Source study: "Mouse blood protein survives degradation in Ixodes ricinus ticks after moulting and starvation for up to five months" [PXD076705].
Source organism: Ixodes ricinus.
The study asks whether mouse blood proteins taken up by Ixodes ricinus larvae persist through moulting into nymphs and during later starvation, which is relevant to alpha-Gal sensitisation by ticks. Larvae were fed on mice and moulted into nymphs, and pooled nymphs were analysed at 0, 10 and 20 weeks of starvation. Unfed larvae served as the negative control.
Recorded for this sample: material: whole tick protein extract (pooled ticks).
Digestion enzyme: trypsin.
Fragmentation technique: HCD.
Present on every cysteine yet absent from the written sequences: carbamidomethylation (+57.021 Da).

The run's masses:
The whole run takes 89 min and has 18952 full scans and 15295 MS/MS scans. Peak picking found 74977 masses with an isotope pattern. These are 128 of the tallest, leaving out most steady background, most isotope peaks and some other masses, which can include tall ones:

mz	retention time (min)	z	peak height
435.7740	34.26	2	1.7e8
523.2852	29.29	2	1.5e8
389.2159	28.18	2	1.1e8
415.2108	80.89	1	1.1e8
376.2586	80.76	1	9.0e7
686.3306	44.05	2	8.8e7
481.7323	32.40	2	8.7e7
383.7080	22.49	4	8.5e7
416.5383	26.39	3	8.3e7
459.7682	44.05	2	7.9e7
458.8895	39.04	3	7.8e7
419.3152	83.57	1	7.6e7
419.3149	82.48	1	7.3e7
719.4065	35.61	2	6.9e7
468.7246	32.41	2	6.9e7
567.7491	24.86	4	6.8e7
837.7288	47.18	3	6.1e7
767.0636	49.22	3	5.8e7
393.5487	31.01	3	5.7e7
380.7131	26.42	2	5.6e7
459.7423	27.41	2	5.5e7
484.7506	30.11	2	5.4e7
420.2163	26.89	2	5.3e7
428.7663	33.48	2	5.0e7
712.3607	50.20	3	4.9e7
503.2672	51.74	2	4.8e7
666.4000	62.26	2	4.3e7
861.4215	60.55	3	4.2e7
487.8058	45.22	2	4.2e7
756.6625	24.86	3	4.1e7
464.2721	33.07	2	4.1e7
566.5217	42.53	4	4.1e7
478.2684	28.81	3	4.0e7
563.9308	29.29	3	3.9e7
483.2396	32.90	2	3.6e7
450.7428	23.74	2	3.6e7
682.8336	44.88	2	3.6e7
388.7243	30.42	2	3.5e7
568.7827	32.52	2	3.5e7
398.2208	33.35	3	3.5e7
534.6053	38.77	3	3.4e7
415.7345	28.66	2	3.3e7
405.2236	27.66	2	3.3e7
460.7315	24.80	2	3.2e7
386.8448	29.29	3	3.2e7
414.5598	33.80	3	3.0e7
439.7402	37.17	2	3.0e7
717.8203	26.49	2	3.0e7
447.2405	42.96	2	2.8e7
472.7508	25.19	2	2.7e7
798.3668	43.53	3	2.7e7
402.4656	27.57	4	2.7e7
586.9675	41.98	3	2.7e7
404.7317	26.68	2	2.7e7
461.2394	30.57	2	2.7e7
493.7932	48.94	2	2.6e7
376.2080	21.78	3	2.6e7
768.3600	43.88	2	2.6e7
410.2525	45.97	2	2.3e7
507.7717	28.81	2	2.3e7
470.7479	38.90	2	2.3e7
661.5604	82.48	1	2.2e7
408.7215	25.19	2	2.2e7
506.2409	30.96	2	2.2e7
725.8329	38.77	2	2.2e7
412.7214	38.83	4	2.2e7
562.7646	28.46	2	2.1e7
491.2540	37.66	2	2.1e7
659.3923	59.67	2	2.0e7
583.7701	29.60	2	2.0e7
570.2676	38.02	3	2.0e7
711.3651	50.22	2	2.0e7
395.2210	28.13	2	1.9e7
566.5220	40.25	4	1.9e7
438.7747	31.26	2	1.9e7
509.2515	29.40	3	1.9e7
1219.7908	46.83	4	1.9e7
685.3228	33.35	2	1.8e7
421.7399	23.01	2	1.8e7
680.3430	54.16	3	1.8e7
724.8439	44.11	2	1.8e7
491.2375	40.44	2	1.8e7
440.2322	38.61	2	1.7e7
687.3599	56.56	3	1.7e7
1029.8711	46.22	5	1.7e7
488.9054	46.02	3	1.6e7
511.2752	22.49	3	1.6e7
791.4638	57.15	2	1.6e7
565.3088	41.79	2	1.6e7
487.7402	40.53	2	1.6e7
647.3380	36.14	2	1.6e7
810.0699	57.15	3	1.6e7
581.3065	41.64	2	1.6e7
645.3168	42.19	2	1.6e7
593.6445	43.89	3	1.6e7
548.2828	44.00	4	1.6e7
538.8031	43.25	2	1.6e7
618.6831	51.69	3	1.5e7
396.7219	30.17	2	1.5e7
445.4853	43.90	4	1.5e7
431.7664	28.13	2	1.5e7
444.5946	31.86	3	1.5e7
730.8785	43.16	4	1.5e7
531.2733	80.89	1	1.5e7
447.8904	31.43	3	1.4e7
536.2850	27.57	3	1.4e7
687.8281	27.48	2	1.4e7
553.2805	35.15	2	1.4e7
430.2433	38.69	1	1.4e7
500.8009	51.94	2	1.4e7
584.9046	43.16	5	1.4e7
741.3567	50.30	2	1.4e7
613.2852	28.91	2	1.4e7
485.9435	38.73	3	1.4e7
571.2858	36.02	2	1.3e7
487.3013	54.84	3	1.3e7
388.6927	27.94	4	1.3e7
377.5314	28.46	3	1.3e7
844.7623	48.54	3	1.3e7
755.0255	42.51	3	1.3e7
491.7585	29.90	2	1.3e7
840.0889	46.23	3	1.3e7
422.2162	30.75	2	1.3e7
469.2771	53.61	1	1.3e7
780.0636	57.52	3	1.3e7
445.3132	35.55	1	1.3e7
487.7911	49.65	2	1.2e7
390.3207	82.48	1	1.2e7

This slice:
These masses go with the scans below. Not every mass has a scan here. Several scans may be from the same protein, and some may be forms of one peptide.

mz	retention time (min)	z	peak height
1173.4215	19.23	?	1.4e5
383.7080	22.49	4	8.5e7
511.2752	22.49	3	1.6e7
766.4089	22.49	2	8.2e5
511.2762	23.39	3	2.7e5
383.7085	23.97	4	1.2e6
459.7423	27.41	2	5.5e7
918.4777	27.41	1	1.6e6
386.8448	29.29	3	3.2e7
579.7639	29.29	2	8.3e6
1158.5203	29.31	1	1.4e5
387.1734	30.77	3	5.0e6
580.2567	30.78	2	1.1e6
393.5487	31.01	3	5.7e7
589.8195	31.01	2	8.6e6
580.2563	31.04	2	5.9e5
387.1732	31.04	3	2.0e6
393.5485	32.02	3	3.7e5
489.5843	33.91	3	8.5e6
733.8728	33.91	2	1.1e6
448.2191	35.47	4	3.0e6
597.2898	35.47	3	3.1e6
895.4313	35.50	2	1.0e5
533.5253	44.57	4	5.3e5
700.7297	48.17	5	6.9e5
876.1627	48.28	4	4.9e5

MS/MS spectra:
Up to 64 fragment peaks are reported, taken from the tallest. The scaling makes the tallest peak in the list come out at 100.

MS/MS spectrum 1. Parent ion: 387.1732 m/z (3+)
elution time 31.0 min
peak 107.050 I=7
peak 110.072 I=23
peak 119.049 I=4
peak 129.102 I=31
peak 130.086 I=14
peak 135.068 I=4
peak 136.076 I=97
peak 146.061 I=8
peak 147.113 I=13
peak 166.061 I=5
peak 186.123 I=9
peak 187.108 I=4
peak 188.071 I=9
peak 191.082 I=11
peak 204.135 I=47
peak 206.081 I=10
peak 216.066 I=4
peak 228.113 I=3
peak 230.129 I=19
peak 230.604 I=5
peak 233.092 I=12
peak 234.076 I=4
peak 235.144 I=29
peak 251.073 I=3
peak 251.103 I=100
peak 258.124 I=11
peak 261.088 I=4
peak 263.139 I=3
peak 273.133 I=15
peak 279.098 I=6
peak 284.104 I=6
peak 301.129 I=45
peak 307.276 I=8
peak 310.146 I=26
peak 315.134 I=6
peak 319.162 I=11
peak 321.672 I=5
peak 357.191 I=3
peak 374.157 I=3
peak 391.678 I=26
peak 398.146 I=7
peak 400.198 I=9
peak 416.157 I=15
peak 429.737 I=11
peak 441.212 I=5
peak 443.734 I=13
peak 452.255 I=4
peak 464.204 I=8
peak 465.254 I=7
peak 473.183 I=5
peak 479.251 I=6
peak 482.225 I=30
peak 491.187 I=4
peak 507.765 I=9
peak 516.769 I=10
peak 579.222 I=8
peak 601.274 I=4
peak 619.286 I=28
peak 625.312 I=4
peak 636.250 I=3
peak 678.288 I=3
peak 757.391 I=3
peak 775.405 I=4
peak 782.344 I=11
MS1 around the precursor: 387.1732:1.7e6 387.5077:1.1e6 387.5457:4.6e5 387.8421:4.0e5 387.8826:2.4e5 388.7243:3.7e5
Candidate peptides:
#1 DYVYHYN[Deamidated]GK, probability 0.99
Fragment annotation: 147.113 is y1; 204.135 is y2; 319.162 is y3; 482.225 is y4; 619.286 is y5; 310.146 is y5++; 782.344 is y6; 391.678 is y6++; 441.212 is y7++; 279.098 is b2; 678.288 is b5; 129.102 is y1-H2O; 130.086 is y1-NH3; 186.123 is y2-H2O; 187.108 is y2-NH3; 261.088 is b2-H2O; 251.103 is a2; 235.144 is internal YV-CO; 263.139 is internal YV; 273.133 is internal YH-CO; 301.129 is internal YH; 400.198 is internal VYH; 416.157 is internal HYN[Deamidated]; 579.222 is internal YHYN[Deamidated]; 110.072 is Imm-H; 136.076 is Imm-Y

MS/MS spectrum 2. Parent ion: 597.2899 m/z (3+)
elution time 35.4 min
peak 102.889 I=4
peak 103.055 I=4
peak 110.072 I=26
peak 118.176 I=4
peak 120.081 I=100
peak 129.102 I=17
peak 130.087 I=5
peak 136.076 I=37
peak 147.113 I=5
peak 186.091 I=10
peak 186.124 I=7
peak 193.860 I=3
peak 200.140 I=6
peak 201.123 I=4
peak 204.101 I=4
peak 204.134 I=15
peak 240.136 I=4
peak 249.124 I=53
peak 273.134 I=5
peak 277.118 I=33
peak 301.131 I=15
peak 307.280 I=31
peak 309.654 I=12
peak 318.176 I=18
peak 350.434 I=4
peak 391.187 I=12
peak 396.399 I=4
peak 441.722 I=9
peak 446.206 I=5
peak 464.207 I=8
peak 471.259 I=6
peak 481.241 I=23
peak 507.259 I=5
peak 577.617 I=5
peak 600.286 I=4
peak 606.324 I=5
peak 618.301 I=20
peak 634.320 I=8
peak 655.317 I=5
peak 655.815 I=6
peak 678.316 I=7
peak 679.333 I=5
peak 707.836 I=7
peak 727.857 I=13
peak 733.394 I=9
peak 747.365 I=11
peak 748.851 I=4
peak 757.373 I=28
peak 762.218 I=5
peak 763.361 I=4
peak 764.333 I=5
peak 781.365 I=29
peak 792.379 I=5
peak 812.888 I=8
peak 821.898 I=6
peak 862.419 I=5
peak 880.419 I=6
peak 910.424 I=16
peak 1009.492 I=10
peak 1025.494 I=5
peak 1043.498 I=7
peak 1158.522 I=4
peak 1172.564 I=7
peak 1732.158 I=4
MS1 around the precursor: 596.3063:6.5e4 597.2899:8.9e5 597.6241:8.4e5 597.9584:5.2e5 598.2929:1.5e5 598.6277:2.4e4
Candidate peptides:
#1 AFEVGKDYVYHYNGK, probability 0.99
Fragment annotation: 147.113 is y1; 204.134 is y2; 318.176 is y3; 481.241 is y4; 618.301 is y5; 309.654 is y5++; 781.365 is y6; 391.187 is y6++; 1043.498 is y8; 1158.522 is y9; 747.365 is b7; 910.424 is b8; 1009.492 is b9; 1172.564 is b10; 655.317 is b11++; 129.102 is y1-H2O; 130.087 is y1-NH3; 186.124 is y2-H2O; 764.333 is y6-NH3; 249.124 is internal FE-CO; 273.134 is internal YH-CO; 277.118 is internal FE; 301.131 is internal YH; 110.072 is Imm-H; 120.081 is Imm-F; 136.076 is Imm-Y; 655.815 is b11++ isotope

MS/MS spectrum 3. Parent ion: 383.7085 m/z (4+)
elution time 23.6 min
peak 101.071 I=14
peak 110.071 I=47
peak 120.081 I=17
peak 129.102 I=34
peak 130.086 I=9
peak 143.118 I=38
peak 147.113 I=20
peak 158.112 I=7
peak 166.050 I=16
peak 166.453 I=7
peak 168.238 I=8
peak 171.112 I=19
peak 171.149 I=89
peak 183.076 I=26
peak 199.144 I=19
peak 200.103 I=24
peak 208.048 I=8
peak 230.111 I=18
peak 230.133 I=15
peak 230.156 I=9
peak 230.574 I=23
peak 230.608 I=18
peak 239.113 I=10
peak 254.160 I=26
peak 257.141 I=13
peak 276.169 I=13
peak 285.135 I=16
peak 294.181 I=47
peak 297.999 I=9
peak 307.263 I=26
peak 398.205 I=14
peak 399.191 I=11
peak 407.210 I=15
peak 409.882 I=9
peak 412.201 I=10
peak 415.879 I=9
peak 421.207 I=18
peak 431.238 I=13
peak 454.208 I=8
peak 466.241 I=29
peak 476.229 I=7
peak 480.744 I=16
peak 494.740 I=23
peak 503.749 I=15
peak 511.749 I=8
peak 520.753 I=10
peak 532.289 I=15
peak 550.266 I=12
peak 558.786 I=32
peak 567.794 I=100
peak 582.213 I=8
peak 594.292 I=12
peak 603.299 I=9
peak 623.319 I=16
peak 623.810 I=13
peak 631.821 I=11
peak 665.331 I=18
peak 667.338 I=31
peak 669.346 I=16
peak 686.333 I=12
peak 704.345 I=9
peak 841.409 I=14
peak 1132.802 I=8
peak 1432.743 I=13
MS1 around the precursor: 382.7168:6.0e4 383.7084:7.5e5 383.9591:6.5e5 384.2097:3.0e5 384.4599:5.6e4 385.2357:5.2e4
Candidate peptides:
#1 VVAQPRPDHTHFK, probability 0.99
Fragment annotation: 147.113 is y1; 294.181 is y2; 431.238 is y3; 532.289 is y4; 669.346 is y5; 567.794 is y9++; 631.821 is y10++; 667.338 is y11++; 1432.743 is y12; 199.144 is b2; 129.102 is y1-H2O; 130.086 is y1-NH3; 276.169 is y2-H2O; 558.786 is y9-H2O++; 171.149 is a2; 143.118 is internal VA-CO; 171.112 is internal VA; 200.103 is internal AQ; 239.113 is internal HT; 254.160 is internal PR; 257.141 is internal HF-CO; 285.135 is internal HF; 466.241 is internal PRPD; 603.299 is internal PRPDH; 704.345 is internal PRPDHT; 101.071 is Imm-Q; 110.071 is Imm-H; 120.081 is Imm-F

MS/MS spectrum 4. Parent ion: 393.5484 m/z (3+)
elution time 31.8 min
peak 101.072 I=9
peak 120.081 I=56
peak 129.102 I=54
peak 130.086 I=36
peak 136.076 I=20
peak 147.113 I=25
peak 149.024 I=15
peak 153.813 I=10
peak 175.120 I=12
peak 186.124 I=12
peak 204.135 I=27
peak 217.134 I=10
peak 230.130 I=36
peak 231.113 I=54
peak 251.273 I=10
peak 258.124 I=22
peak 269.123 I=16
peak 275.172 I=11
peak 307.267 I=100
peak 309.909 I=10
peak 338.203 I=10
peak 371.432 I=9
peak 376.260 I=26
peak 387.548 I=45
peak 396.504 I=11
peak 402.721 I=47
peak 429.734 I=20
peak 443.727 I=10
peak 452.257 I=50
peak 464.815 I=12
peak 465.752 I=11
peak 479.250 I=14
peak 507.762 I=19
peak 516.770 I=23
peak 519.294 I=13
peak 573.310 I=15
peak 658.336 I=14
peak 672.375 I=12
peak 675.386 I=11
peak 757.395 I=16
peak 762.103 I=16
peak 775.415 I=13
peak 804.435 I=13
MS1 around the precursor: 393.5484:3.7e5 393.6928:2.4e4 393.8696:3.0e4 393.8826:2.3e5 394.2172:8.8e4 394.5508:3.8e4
Candidate peptides:
#1 QFVERPFAGK, probability 0.99
Fragment annotation: 147.113 is y1; 204.135 is y2; 275.172 is y3; 519.294 is y5; 675.386 is y6; 338.203 is y6++; 804.435 is y7; 402.721 is y7++; 452.257 is y8++; 757.395 is b6; 516.770 is b9++; 129.102 is y1-H2O; 130.086 is y1-NH3; 186.124 is y2-H2O; 258.124 is b2-H2O; 443.727 is b7-H2O++; 479.250 is b8-H2O++; 507.762 is b9-H2O++; 101.072 is a1; 387.548 is precursor-H2O+++; 120.081 is Imm-F

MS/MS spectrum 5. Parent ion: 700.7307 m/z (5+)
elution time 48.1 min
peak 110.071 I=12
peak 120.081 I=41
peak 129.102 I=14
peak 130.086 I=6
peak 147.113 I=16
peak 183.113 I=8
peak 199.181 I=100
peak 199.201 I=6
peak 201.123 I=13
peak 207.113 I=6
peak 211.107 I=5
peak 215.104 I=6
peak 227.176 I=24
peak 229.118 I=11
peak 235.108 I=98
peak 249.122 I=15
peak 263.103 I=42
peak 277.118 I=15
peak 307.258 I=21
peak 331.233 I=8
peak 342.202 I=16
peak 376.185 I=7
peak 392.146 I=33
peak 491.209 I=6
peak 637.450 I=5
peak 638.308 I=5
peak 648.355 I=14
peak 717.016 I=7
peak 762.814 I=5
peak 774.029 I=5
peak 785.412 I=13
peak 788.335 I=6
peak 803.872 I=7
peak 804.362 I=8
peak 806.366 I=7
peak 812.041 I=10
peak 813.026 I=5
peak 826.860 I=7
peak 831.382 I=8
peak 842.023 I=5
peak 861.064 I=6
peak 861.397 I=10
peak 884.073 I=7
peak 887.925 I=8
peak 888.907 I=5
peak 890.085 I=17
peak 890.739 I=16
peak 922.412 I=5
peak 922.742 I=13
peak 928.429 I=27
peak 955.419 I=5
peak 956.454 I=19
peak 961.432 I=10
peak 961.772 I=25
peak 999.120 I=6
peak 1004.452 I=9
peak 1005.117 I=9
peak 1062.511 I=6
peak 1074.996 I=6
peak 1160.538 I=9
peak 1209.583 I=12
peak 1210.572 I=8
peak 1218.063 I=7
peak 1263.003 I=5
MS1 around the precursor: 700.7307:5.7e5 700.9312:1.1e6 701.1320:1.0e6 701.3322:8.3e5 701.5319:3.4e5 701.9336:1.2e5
Candidate peptides:
#1 IIDFEVDSFNGDHVHLGEHEFNYHSTEALK, probability 0.99
Fragment annotation: 147.113 is y1; 331.233 is y3; 648.355 is y6; 785.412 is y7; 1062.511 is y9; 1209.583 is y10; 831.382 is y14++; 887.925 is y15++; 956.454 is y16++; 1160.538 is y20++; 774.029 is y20+++; 812.041 is y21+++; 861.064 is y22+++; 890.085 is y23+++; 928.429 is y24+++; 961.432 is y25+++; 1004.452 is y26+++; 227.176 is b2; 342.202 is b3; 129.102 is y1-H2O; 130.086 is y1-NH3; 199.181 is a2; 201.123 is internal ID-CO; 207.113 is internal SF-CO; 215.104 is internal VD; 229.118 is internal ID; 235.108 is internal SF; 249.122 is internal FE-CO; 263.103 is internal DF; 277.118 is internal FE; 376.185 is internal IDF; 392.146 is internal DFE; 491.209 is internal DFEV; 110.071 is Imm-H; 120.081 is Imm-F; 861.397 is y22+++ isotope; 961.772 is y25+++ isotope

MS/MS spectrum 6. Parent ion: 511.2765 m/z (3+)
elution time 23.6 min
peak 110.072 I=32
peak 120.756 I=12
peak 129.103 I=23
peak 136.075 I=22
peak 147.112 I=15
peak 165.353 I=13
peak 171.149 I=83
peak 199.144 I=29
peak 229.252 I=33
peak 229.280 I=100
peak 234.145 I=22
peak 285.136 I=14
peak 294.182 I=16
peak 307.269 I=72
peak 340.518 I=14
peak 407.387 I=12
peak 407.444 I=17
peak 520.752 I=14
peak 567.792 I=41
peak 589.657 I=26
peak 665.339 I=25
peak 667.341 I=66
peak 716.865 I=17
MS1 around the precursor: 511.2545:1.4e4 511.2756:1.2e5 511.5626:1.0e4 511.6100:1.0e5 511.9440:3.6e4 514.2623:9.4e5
Same neutral mass as scan 3, at another charge and at about the same time. Shared peaks include scan 3's b2, y1, y2, y9++ and y11++.
Candidate peptides:
#1 VVAQPRPDHTHFK, probability 0.90
Fragment annotation: 147.112 is y1; 294.182 is y2; 567.792 is y9++; 667.341 is y11++; 199.144 is b2; 129.103 is y1-H2O; 171.149 is a2; 285.136 is internal HF; 110.072 is Imm-H

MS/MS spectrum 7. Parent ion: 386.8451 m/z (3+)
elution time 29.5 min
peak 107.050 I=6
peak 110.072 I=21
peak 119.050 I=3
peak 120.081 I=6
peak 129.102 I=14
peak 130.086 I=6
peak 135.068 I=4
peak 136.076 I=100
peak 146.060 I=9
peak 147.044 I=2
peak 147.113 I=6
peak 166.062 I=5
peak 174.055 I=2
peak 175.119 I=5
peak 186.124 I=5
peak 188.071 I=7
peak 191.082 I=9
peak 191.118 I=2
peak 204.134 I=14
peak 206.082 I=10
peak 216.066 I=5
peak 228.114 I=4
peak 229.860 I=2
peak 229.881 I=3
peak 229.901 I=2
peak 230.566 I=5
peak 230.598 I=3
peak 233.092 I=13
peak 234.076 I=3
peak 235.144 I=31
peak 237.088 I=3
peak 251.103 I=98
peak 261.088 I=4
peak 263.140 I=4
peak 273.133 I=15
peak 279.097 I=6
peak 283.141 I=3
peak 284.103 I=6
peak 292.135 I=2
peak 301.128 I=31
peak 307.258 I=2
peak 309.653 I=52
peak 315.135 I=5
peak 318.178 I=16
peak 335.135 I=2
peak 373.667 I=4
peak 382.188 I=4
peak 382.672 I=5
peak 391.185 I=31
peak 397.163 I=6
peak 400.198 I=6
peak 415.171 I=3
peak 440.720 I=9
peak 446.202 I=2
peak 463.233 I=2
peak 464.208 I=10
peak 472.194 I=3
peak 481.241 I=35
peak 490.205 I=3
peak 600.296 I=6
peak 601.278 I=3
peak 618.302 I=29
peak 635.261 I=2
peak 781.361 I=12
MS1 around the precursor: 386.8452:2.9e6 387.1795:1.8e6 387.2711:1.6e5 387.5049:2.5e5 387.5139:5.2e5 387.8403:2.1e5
Compared with scan 1, the neutral mass is about 0.98 Da lighter. The peaks in common include that scan's b2, y1 and y2. Moved by the same mass, divided by the ion's charge: scan 1's y3 to 318.178, y4 to 481.241, y5 to 618.302, y5++ to 309.653, y6 to 781.361.
Candidate peptides:
#1 DYVYHYNGK, probability 0.99
Fragment annotation: 147.113 is y1; 204.134 is y2; 318.178 is y3; 481.241 is y4; 618.302 is y5; 309.653 is y5++; 781.361 is y6; 391.185 is y6++; 440.720 is y7++; 279.097 is b2; 129.102 is y1-H2O; 130.086 is y1-NH3; 186.124 is y2-H2O; 463.233 is y4-H2O; 601.278 is y5-NH3; 382.672 is y6-NH3++; 261.088 is b2-H2O; 251.103 is a2; 235.144 is internal YV-CO; 263.140 is internal YV; 273.133 is internal YH-CO; 301.128 is internal YH; 335.135 is internal YNG; 400.198 is internal VYH; 415.171 is internal HYN; 472.194 is internal HYNG; 110.072 is Imm-H; 136.076 is Imm-Y

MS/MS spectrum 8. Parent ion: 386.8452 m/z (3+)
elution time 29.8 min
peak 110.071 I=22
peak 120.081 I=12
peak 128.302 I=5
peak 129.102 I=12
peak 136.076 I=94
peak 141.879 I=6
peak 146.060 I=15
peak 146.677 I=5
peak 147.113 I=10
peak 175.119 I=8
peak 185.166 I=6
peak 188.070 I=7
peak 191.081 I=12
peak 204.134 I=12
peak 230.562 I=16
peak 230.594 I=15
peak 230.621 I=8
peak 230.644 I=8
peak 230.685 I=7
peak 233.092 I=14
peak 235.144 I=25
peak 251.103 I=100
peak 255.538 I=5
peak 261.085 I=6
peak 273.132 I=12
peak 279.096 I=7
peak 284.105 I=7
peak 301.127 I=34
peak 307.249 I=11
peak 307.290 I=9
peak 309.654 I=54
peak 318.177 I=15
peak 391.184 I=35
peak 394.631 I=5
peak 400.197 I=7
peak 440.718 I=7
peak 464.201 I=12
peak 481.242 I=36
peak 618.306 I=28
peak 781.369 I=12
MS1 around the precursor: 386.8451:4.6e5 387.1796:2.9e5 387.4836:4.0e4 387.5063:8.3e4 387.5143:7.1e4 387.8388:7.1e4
Same precursor as scan 7 and at about the same time. Recurring here: that scan's y2, y3, y4, y5, y5++, y6, y6++ and y7++.
Candidate peptides:
#1 DYVYHYNGK, probability 0.99
Fragment annotation: 147.113 is y1; 204.134 is y2; 318.177 is y3; 481.242 is y4; 618.306 is y5; 309.654 is y5++; 781.369 is y6; 391.184 is y6++; 440.718 is y7++; 279.096 is b2; 129.102 is y1-H2O; 261.085 is b2-H2O; 251.103 is a2; 273.132 is internal YH-CO; 301.127 is internal YH; 400.197 is internal VYH; 110.071 is Imm-H; 136.076 is Imm-Y

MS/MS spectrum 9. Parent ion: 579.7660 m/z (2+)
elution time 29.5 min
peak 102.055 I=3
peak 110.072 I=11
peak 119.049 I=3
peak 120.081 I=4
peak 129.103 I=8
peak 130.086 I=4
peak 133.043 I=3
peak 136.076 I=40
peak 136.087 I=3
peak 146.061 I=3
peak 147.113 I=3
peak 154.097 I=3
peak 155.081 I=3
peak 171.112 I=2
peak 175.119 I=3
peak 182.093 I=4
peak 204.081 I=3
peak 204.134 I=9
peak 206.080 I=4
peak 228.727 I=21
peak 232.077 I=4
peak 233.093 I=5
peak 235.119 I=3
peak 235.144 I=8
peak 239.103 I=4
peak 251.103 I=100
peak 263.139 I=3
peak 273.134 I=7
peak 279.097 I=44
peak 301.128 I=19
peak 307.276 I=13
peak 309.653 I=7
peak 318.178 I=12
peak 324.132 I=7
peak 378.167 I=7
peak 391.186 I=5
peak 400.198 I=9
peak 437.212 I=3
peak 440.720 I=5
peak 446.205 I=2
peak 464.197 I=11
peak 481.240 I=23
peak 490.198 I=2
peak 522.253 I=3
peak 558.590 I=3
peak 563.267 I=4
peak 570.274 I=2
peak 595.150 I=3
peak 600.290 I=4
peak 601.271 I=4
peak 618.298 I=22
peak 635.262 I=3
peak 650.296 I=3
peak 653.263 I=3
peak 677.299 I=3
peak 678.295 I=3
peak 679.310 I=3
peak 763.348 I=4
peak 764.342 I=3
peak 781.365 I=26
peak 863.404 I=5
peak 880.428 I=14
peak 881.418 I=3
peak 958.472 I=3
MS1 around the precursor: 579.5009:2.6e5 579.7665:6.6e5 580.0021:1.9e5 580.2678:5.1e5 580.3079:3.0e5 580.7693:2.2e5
Same neutral mass as scan 8, at another charge and at about the same time. Recurring here: that scan's y2, y3, y4, y5, y5++, y6, y6++ and y7++.
Candidate peptides:
#1 DYVYHYNGK, probability 0.99
Fragment annotation: 147.113 is y1; 204.134 is y2; 318.178 is y3; 481.240 is y4; 618.298 is y5; 309.653 is y5++; 781.365 is y6; 391.186 is y6++; 880.428 is y7; 440.720 is y7++; 522.253 is y8++; 279.097 is b2; 378.167 is b3; 678.295 is b5; 129.103 is y1-H2O; 130.086 is y1-NH3; 601.271 is y5-NH3; 764.342 is y6-NH3; 863.404 is y7-NH3; 251.103 is a2; 650.296 is a5; 235.144 is internal YV-CO; 263.139 is internal YV; 273.134 is internal YH-CO; 301.128 is internal YH; 400.198 is internal VYH; 464.197 is internal YHY; 110.072 is Imm-H; 136.076 is Imm-Y

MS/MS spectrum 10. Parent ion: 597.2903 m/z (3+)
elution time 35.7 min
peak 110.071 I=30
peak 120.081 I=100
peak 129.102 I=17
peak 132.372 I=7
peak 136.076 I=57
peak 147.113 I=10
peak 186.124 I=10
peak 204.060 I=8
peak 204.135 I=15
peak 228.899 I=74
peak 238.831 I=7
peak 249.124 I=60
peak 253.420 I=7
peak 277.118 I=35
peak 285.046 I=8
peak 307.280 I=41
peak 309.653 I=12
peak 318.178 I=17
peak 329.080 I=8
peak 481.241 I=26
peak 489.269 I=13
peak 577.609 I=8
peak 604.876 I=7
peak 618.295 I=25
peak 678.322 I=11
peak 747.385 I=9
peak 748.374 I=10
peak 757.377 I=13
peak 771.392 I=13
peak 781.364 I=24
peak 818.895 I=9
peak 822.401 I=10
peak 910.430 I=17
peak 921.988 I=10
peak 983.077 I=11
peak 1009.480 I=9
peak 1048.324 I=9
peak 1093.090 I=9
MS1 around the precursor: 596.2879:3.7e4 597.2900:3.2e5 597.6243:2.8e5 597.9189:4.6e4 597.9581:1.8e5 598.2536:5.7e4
The same precursor as scan 2 and at about the same time. Recurring here: scan 2's b8, y1, y2, y3, y4, y5, y5++ and y6.
Candidate peptides:
#1 AFEVGKDYVYHYNGK, probability 0.99
Fragment annotation: 147.113 is y1; 204.135 is y2; 318.178 is y3; 481.241 is y4; 618.295 is y5; 309.653 is y5++; 781.364 is y6; 910.430 is b8; 129.102 is y1-H2O; 186.124 is y2-H2O; 249.124 is internal FE-CO; 277.118 is internal FE; 110.071 is Imm-H; 120.081 is Imm-F; 136.076 is Imm-Y

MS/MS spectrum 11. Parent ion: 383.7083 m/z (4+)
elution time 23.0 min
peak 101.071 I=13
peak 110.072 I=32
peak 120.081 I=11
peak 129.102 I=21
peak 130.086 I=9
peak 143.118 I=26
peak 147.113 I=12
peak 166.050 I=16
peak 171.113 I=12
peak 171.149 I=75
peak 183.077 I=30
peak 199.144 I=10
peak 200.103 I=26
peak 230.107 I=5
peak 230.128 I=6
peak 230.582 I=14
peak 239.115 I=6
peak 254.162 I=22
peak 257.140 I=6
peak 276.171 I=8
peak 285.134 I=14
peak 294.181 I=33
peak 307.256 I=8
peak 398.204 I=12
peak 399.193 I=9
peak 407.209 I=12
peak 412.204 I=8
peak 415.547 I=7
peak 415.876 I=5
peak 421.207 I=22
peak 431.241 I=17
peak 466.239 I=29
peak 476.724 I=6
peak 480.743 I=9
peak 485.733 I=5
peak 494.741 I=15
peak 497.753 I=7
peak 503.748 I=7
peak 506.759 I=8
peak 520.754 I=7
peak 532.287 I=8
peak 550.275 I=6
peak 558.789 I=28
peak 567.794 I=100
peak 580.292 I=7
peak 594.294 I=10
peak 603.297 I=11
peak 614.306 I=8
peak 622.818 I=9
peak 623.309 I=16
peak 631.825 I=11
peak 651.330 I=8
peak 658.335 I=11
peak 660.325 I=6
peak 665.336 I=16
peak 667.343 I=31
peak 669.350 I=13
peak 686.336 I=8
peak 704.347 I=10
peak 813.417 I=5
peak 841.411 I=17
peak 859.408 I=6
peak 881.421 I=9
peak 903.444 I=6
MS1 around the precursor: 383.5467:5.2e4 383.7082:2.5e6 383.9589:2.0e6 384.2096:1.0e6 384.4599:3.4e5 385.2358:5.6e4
Same precursor as scan 3. The peaks in common include that scan's y1, y2, y3, y4, y5, y9++, y10++ and y11++.
Candidate peptides:
#1 VVAQPRPDHTHFK, probability 0.99
Fragment annotation: 147.113 is y1; 294.181 is y2; 431.241 is y3; 532.287 is y4; 669.350 is y5; 881.421 is y7; 567.794 is y9++; 631.825 is y10++; 667.343 is y11++; 199.144 is b2; 129.102 is y1-H2O; 130.086 is y1-NH3; 276.171 is y2-H2O; 651.330 is y5-H2O; 558.789 is y9-H2O++; 622.818 is y10-H2O++; 623.309 is y10-NH3++; 658.335 is y11-H2O++; 171.149 is a2; 143.118 is internal VA-CO; 171.113 is internal VA; 200.103 is internal AQ; 239.115 is internal HT; 254.162 is internal PR; 257.140 is internal HF-CO; 285.134 is internal HF; 466.239 is internal PRPD; 603.297 is internal PRPDH; 704.347 is internal PRPDHT; 101.071 is Imm-Q; 110.072 is Imm-H; 120.081 is Imm-F

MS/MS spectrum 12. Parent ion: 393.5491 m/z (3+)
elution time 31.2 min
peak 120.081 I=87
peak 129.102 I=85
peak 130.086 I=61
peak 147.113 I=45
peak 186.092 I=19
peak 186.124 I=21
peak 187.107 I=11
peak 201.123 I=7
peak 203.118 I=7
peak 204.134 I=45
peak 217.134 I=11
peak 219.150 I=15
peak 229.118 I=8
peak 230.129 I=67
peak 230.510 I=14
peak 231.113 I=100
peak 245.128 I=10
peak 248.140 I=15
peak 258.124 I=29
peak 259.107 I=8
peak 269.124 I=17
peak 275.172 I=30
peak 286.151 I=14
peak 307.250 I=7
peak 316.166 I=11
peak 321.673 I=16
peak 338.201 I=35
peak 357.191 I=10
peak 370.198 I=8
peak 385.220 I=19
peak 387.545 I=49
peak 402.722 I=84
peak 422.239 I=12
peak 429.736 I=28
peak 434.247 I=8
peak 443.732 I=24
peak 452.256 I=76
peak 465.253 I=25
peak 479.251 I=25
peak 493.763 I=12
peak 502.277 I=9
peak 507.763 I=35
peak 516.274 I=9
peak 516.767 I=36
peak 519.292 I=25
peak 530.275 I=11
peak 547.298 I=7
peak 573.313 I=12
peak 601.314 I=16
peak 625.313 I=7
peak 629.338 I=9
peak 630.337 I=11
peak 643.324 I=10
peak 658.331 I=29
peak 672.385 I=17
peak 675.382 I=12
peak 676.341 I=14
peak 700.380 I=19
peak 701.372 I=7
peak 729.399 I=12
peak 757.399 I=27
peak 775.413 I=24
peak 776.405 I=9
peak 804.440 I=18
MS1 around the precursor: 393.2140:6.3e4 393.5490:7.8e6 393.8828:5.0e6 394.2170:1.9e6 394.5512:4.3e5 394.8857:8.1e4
The same precursor as scan 4. The peaks in common include that scan's y1, y2, y3, y5, y6++, y7, y7++ and y8++.
Candidate peptides:
#1 QFVERPFAGK, probability 0.99
Fragment annotation: 147.113 is y1; 204.134 is y2; 275.172 is y3; 422.239 is y4; 519.292 is y5; 338.201 is y6++; 804.440 is y7; 402.722 is y7++; 452.256 is y8++; 757.399 is b6; 516.767 is b9++; 129.102 is y1-H2O; 130.086 is y1-NH3; 186.124 is y2-H2O; 187.107 is y2-NH3; 258.124 is b2-H2O; 259.107 is b2-NH3; 357.191 is b3-H2O; 643.324 is b5-NH3; 321.673 is b5-H2O++; 370.198 is b6-H2O++; 443.732 is b7-H2O++; 479.251 is b8-H2O++; 507.763 is b9-H2O++; 248.140 is a2; 729.399 is a6; 387.545 is precursor-H2O+++; 201.123 is internal VE-CO; 217.134 is internal PF-CO; 229.118 is internal VE; 245.128 is internal PF; 286.151 is internal ER; 316.166 is internal PFA; 385.220 is internal VER; 530.275 is internal ERPF; 120.081 is Imm-F

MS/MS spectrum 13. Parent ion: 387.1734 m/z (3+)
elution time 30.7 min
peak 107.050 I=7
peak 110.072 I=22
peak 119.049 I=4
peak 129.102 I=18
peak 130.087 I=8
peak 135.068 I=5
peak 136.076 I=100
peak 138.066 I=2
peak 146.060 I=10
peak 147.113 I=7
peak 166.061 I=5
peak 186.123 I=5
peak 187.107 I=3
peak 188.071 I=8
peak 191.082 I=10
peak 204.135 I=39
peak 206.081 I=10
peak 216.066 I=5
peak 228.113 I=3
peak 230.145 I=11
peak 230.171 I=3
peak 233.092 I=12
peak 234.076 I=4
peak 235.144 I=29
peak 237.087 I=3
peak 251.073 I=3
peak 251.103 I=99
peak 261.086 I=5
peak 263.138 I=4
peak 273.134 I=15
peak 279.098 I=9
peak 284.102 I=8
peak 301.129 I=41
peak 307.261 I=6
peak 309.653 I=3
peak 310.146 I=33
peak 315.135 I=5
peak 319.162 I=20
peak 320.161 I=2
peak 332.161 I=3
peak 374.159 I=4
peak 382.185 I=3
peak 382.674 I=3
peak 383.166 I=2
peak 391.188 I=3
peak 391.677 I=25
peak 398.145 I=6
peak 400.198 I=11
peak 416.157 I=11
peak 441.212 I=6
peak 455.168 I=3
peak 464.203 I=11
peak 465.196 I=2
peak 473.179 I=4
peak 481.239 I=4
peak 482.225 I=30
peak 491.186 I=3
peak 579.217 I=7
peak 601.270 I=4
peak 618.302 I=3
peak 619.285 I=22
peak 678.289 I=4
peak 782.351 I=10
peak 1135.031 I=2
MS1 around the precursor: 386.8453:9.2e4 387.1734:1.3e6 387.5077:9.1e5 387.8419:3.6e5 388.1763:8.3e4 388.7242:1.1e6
The same precursor as scan 1 and at about the same time. The peaks in common include that scan's y2, y3, y4, y5, y5++, y6, y6++ and y7++.
Candidate peptides:
#1 DYVYHYN[Deamidated]GK, probability 0.99
Fragment annotation: 147.113 is y1; 204.135 is y2; 319.162 is y3; 482.225 is y4; 619.285 is y5; 310.146 is y5++; 782.351 is y6; 391.677 is y6++; 441.212 is y7++; 279.098 is b2; 678.289 is b5; 129.102 is y1-H2O; 130.087 is y1-NH3; 186.123 is y2-H2O; 187.107 is y2-NH3; 465.196 is y4-NH3; 383.166 is y6-NH3++; 261.086 is b2-H2O; 251.103 is a2; 235.144 is internal YV-CO; 263.138 is internal YV; 273.134 is internal YH-CO; 301.129 is internal YH; 400.198 is internal VYH; 416.157 is internal HYN[Deamidated]; 473.179 is internal HYN[Deamidated]G; 579.217 is internal YHYN[Deamidated]; 110.072 is Imm-H; 136.076 is Imm-Y

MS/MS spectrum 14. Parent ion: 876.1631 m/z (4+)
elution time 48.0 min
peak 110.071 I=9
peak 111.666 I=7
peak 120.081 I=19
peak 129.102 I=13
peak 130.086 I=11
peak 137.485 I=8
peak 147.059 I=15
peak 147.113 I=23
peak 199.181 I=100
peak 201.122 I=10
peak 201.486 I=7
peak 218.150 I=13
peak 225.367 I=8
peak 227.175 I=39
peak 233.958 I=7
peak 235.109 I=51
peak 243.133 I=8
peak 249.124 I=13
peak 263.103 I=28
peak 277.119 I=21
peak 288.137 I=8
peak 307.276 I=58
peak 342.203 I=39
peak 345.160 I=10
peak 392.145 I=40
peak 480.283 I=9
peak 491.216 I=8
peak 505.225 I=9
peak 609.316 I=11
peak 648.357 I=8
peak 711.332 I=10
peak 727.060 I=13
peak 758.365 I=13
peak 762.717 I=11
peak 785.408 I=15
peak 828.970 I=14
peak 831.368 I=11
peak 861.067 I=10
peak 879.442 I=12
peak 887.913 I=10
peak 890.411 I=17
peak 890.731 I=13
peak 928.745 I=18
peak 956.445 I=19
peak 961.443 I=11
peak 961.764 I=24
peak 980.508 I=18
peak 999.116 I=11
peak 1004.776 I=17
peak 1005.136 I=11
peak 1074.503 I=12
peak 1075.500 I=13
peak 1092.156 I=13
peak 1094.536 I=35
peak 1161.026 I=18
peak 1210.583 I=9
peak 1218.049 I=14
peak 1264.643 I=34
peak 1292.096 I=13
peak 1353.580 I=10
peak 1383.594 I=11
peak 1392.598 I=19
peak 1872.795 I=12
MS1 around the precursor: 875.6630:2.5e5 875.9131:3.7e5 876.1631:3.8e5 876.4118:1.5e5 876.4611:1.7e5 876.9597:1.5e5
Candidate peptides:
#1 IIDFEVDSFN[Deamidated]GDHVHLGEHEFNYHSTEALK as its M+1 isotope, probability 0.50
#2 IIDFEVDSFNGDHVHLGEHEFNYHSTEALK as its M+2 isotope, probability 0.35
Deamidation and a 13C precursor both add about 1 Da.
Fragment annotation (first sequence): 147.113 is y1; 648.357 is y6; 785.408 is y7; 831.368 is y14++; 887.913 is y15++; 956.445 is y16++; 1074.503 is y18++; 1218.049 is y21++; 890.411 is y23+++; 1392.598 is y24++; 928.745 is y24+++; 961.764 is y25+++; 1004.776 is y26+++; 1092.156 is y28+++; 227.175 is b2; 342.203 is b3; 1353.580 is b12; 129.102 is y1-H2O; 130.086 is y1-NH3; 1383.594 is y24-H2O++; 199.181 is a2; 235.109 is internal SF; 249.124 is internal FE-CO; 263.103 is internal DF; 277.119 is internal FE; 392.145 is internal DFE; 505.225 is internal IDFE; 110.071 is Imm-H; 120.081 is Imm-F

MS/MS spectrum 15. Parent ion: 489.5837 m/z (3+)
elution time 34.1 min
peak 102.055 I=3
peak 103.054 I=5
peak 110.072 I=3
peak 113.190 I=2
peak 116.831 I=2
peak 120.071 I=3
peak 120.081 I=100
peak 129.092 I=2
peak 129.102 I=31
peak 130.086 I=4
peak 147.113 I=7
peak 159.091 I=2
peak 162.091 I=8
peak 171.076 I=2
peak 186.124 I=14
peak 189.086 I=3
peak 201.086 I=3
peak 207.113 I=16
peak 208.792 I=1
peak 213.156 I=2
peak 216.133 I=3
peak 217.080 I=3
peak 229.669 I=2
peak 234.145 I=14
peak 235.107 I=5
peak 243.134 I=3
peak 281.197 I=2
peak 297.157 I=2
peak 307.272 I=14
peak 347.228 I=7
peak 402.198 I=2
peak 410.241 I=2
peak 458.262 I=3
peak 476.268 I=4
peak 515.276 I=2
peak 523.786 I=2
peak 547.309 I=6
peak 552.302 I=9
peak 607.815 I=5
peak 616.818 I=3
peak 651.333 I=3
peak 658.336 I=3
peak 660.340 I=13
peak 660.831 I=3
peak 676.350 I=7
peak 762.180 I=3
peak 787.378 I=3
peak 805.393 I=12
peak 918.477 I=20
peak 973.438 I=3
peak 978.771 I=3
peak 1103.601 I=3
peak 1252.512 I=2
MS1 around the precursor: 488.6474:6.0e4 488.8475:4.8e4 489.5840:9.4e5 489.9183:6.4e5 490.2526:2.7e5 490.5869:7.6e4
Candidate peptides:
#1 FSEGKLEEAELSK, probability 0.99
Fragment annotation: 147.113 is y1; 234.145 is y2; 347.228 is y3; 476.268 is y4; 547.309 is y5; 676.350 is y6; 805.393 is y7; 918.477 is y8; 523.786 is y9++; 1103.601 is y10; 552.302 is y10++; 616.818 is y11++; 660.340 is y12++; 235.107 is b2; 129.102 is y1-H2O; 130.086 is y1-NH3; 216.133 is y2-H2O; 458.262 is y4-H2O; 658.336 is y6-H2O; 787.378 is y7-H2O; 515.276 is y9-NH3++; 607.815 is y11-H2O++; 651.333 is y12-H2O++; 207.113 is a2; 186.124 is internal GK; 189.086 is internal SE-CO; 201.086 is internal EA; 217.080 is internal SE; 243.134 is internal LE; 402.198 is internal SEGK; 102.055 is Imm-E; 120.081 is Imm-F

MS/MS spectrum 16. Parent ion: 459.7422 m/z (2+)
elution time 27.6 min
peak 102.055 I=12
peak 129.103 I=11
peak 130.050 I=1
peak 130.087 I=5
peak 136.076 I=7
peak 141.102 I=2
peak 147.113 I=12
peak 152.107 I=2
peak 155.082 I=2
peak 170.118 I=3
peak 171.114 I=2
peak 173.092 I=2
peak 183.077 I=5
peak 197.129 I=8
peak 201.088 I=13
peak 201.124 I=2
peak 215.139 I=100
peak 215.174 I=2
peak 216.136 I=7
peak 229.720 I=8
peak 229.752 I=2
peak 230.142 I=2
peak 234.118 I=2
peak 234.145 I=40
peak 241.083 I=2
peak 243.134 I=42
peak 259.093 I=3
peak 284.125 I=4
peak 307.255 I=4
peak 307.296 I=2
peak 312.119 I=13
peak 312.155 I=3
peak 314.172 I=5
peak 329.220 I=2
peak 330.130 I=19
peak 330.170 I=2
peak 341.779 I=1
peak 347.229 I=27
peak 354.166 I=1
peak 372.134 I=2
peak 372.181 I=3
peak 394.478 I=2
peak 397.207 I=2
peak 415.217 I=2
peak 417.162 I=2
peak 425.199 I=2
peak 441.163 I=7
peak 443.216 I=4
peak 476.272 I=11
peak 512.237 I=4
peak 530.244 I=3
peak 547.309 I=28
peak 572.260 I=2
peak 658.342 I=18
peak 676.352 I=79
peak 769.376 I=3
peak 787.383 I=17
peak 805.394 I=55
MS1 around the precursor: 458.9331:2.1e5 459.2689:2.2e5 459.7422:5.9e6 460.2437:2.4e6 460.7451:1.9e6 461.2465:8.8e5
Relative to scan 15, this peptide measures about 548.26 Da lighter. The peaks in common include scan 15's y1, y2, y3, y4, y5, y6 and y7.
Candidate peptides:
#1 LEEAELSK, probability 0.99
Fragment annotation: 147.113 is y1; 234.145 is y2; 347.229 is y3; 476.272 is y4; 547.309 is y5; 676.352 is y6; 805.394 is y7; 243.134 is b2; 372.181 is b3; 443.216 is b4; 572.260 is b5; 129.103 is y1-H2O; 130.087 is y1-NH3; 216.136 is y2-H2O; 329.220 is y3-H2O; 658.342 is y6-H2O; 330.170 is y6-NH3++; 787.383 is y7-H2O; 354.166 is b3-H2O; 425.199 is b4-H2O; 215.139 is a2; 415.217 is a4; 173.092 is internal EA-CO; 183.077 is internal EA-H2O; 201.088 is internal EA; 201.124 is internal LS; 241.083 is internal EE-H2O; 259.093 is internal EE; 312.119 is internal EEA-H2O; 314.172 is internal AEL; 330.130 is internal EEA; 102.055 is Imm-E

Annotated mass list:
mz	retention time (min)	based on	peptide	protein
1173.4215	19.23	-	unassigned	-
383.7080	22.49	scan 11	VVAQPRPDHTHFK	Putative vitellogenin-2 (V5GJN1)
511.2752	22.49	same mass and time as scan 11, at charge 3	VVAQPRPDHTHFK	Putative vitellogenin-2 (V5GJN1)
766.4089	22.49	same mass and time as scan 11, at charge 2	VVAQPRPDHTHFK	Putative vitellogenin-2 (V5GJN1)
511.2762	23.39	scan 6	VVAQPRPDHTHFK	Putative vitellogenin-2 (V5GJN1)
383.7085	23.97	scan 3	VVAQPRPDHTHFK	Putative vitellogenin-2 (V5GJN1)
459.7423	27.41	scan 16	LEEAELSK	Putative vitellogenin-2 (V5GJN1)
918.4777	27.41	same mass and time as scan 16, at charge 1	LEEAELSK	Putative vitellogenin-2 (V5GJN1)
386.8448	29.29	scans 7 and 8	DYVYHYNGK	Putative vitellogenin-2 (V5GJN1)
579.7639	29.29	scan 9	DYVYHYNGK	Putative vitellogenin-2 (V5GJN1)
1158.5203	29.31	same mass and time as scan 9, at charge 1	DYVYHYNGK	Putative vitellogenin-2 (V5GJN1)
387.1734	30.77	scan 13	DYVYHYN[Deamidated]GK	Putative vitellogenin-2 (V5GJN1)
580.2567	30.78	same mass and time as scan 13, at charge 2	DYVYHYN[Deamidated]GK	Putative vitellogenin-2 (V5GJN1)
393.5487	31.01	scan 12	QFVERPFAGK	Putative vitellogenin-2 (V5GJN1)
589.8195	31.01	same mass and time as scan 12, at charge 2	QFVERPFAGK	Putative vitellogenin-2 (V5GJN1)
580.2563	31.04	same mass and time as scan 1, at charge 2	DYVYHYN[Deamidated]GK	Putative vitellogenin-2 (V5GJN1)
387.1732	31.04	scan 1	DYVYHYN[Deamidated]GK	Putative vitellogenin-2 (V5GJN1)
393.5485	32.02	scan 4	QFVERPFAGK	Putative vitellogenin-2 (V5GJN1)
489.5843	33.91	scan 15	FSEGKLEEAELSK	Putative vitellogenin-2 (V5GJN1)
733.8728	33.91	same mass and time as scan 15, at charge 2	FSEGKLEEAELSK	Putative vitellogenin-2 (V5GJN1)
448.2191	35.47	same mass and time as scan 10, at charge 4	AFEVGKDYVYHYNGK	Putative vitellogenin-2 (V5GJN1)
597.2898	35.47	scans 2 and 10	AFEVGKDYVYHYNGK	Putative vitellogenin-2 (V5GJN1)
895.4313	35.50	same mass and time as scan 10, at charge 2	AFEVGKDYVYHYNGK	Putative vitellogenin-2 (V5GJN1)
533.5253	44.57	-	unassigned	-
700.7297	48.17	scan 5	IIDFEVDSFNGDHVHLGEHEFNYHSTEALK	Putative vitellogenin-2 (V5GJN1)
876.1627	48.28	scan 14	IIDFEVDSFN[Deamidated]GDHVHLGEHEFNYHSTEALK as its M+1 isotope (uncertain)	Putative vitellogenin-2 (V5GJN1)

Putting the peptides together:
- Scans 1, 2, 3, 4, 5, 6, 7, 8, 9, 10, 11, 12, 13, 14, 15 and 16: 7 peptides of Putative vitellogenin-2 (V5GJN1). These scans cover residues 17-31 and 52-117 of its 1537 residues.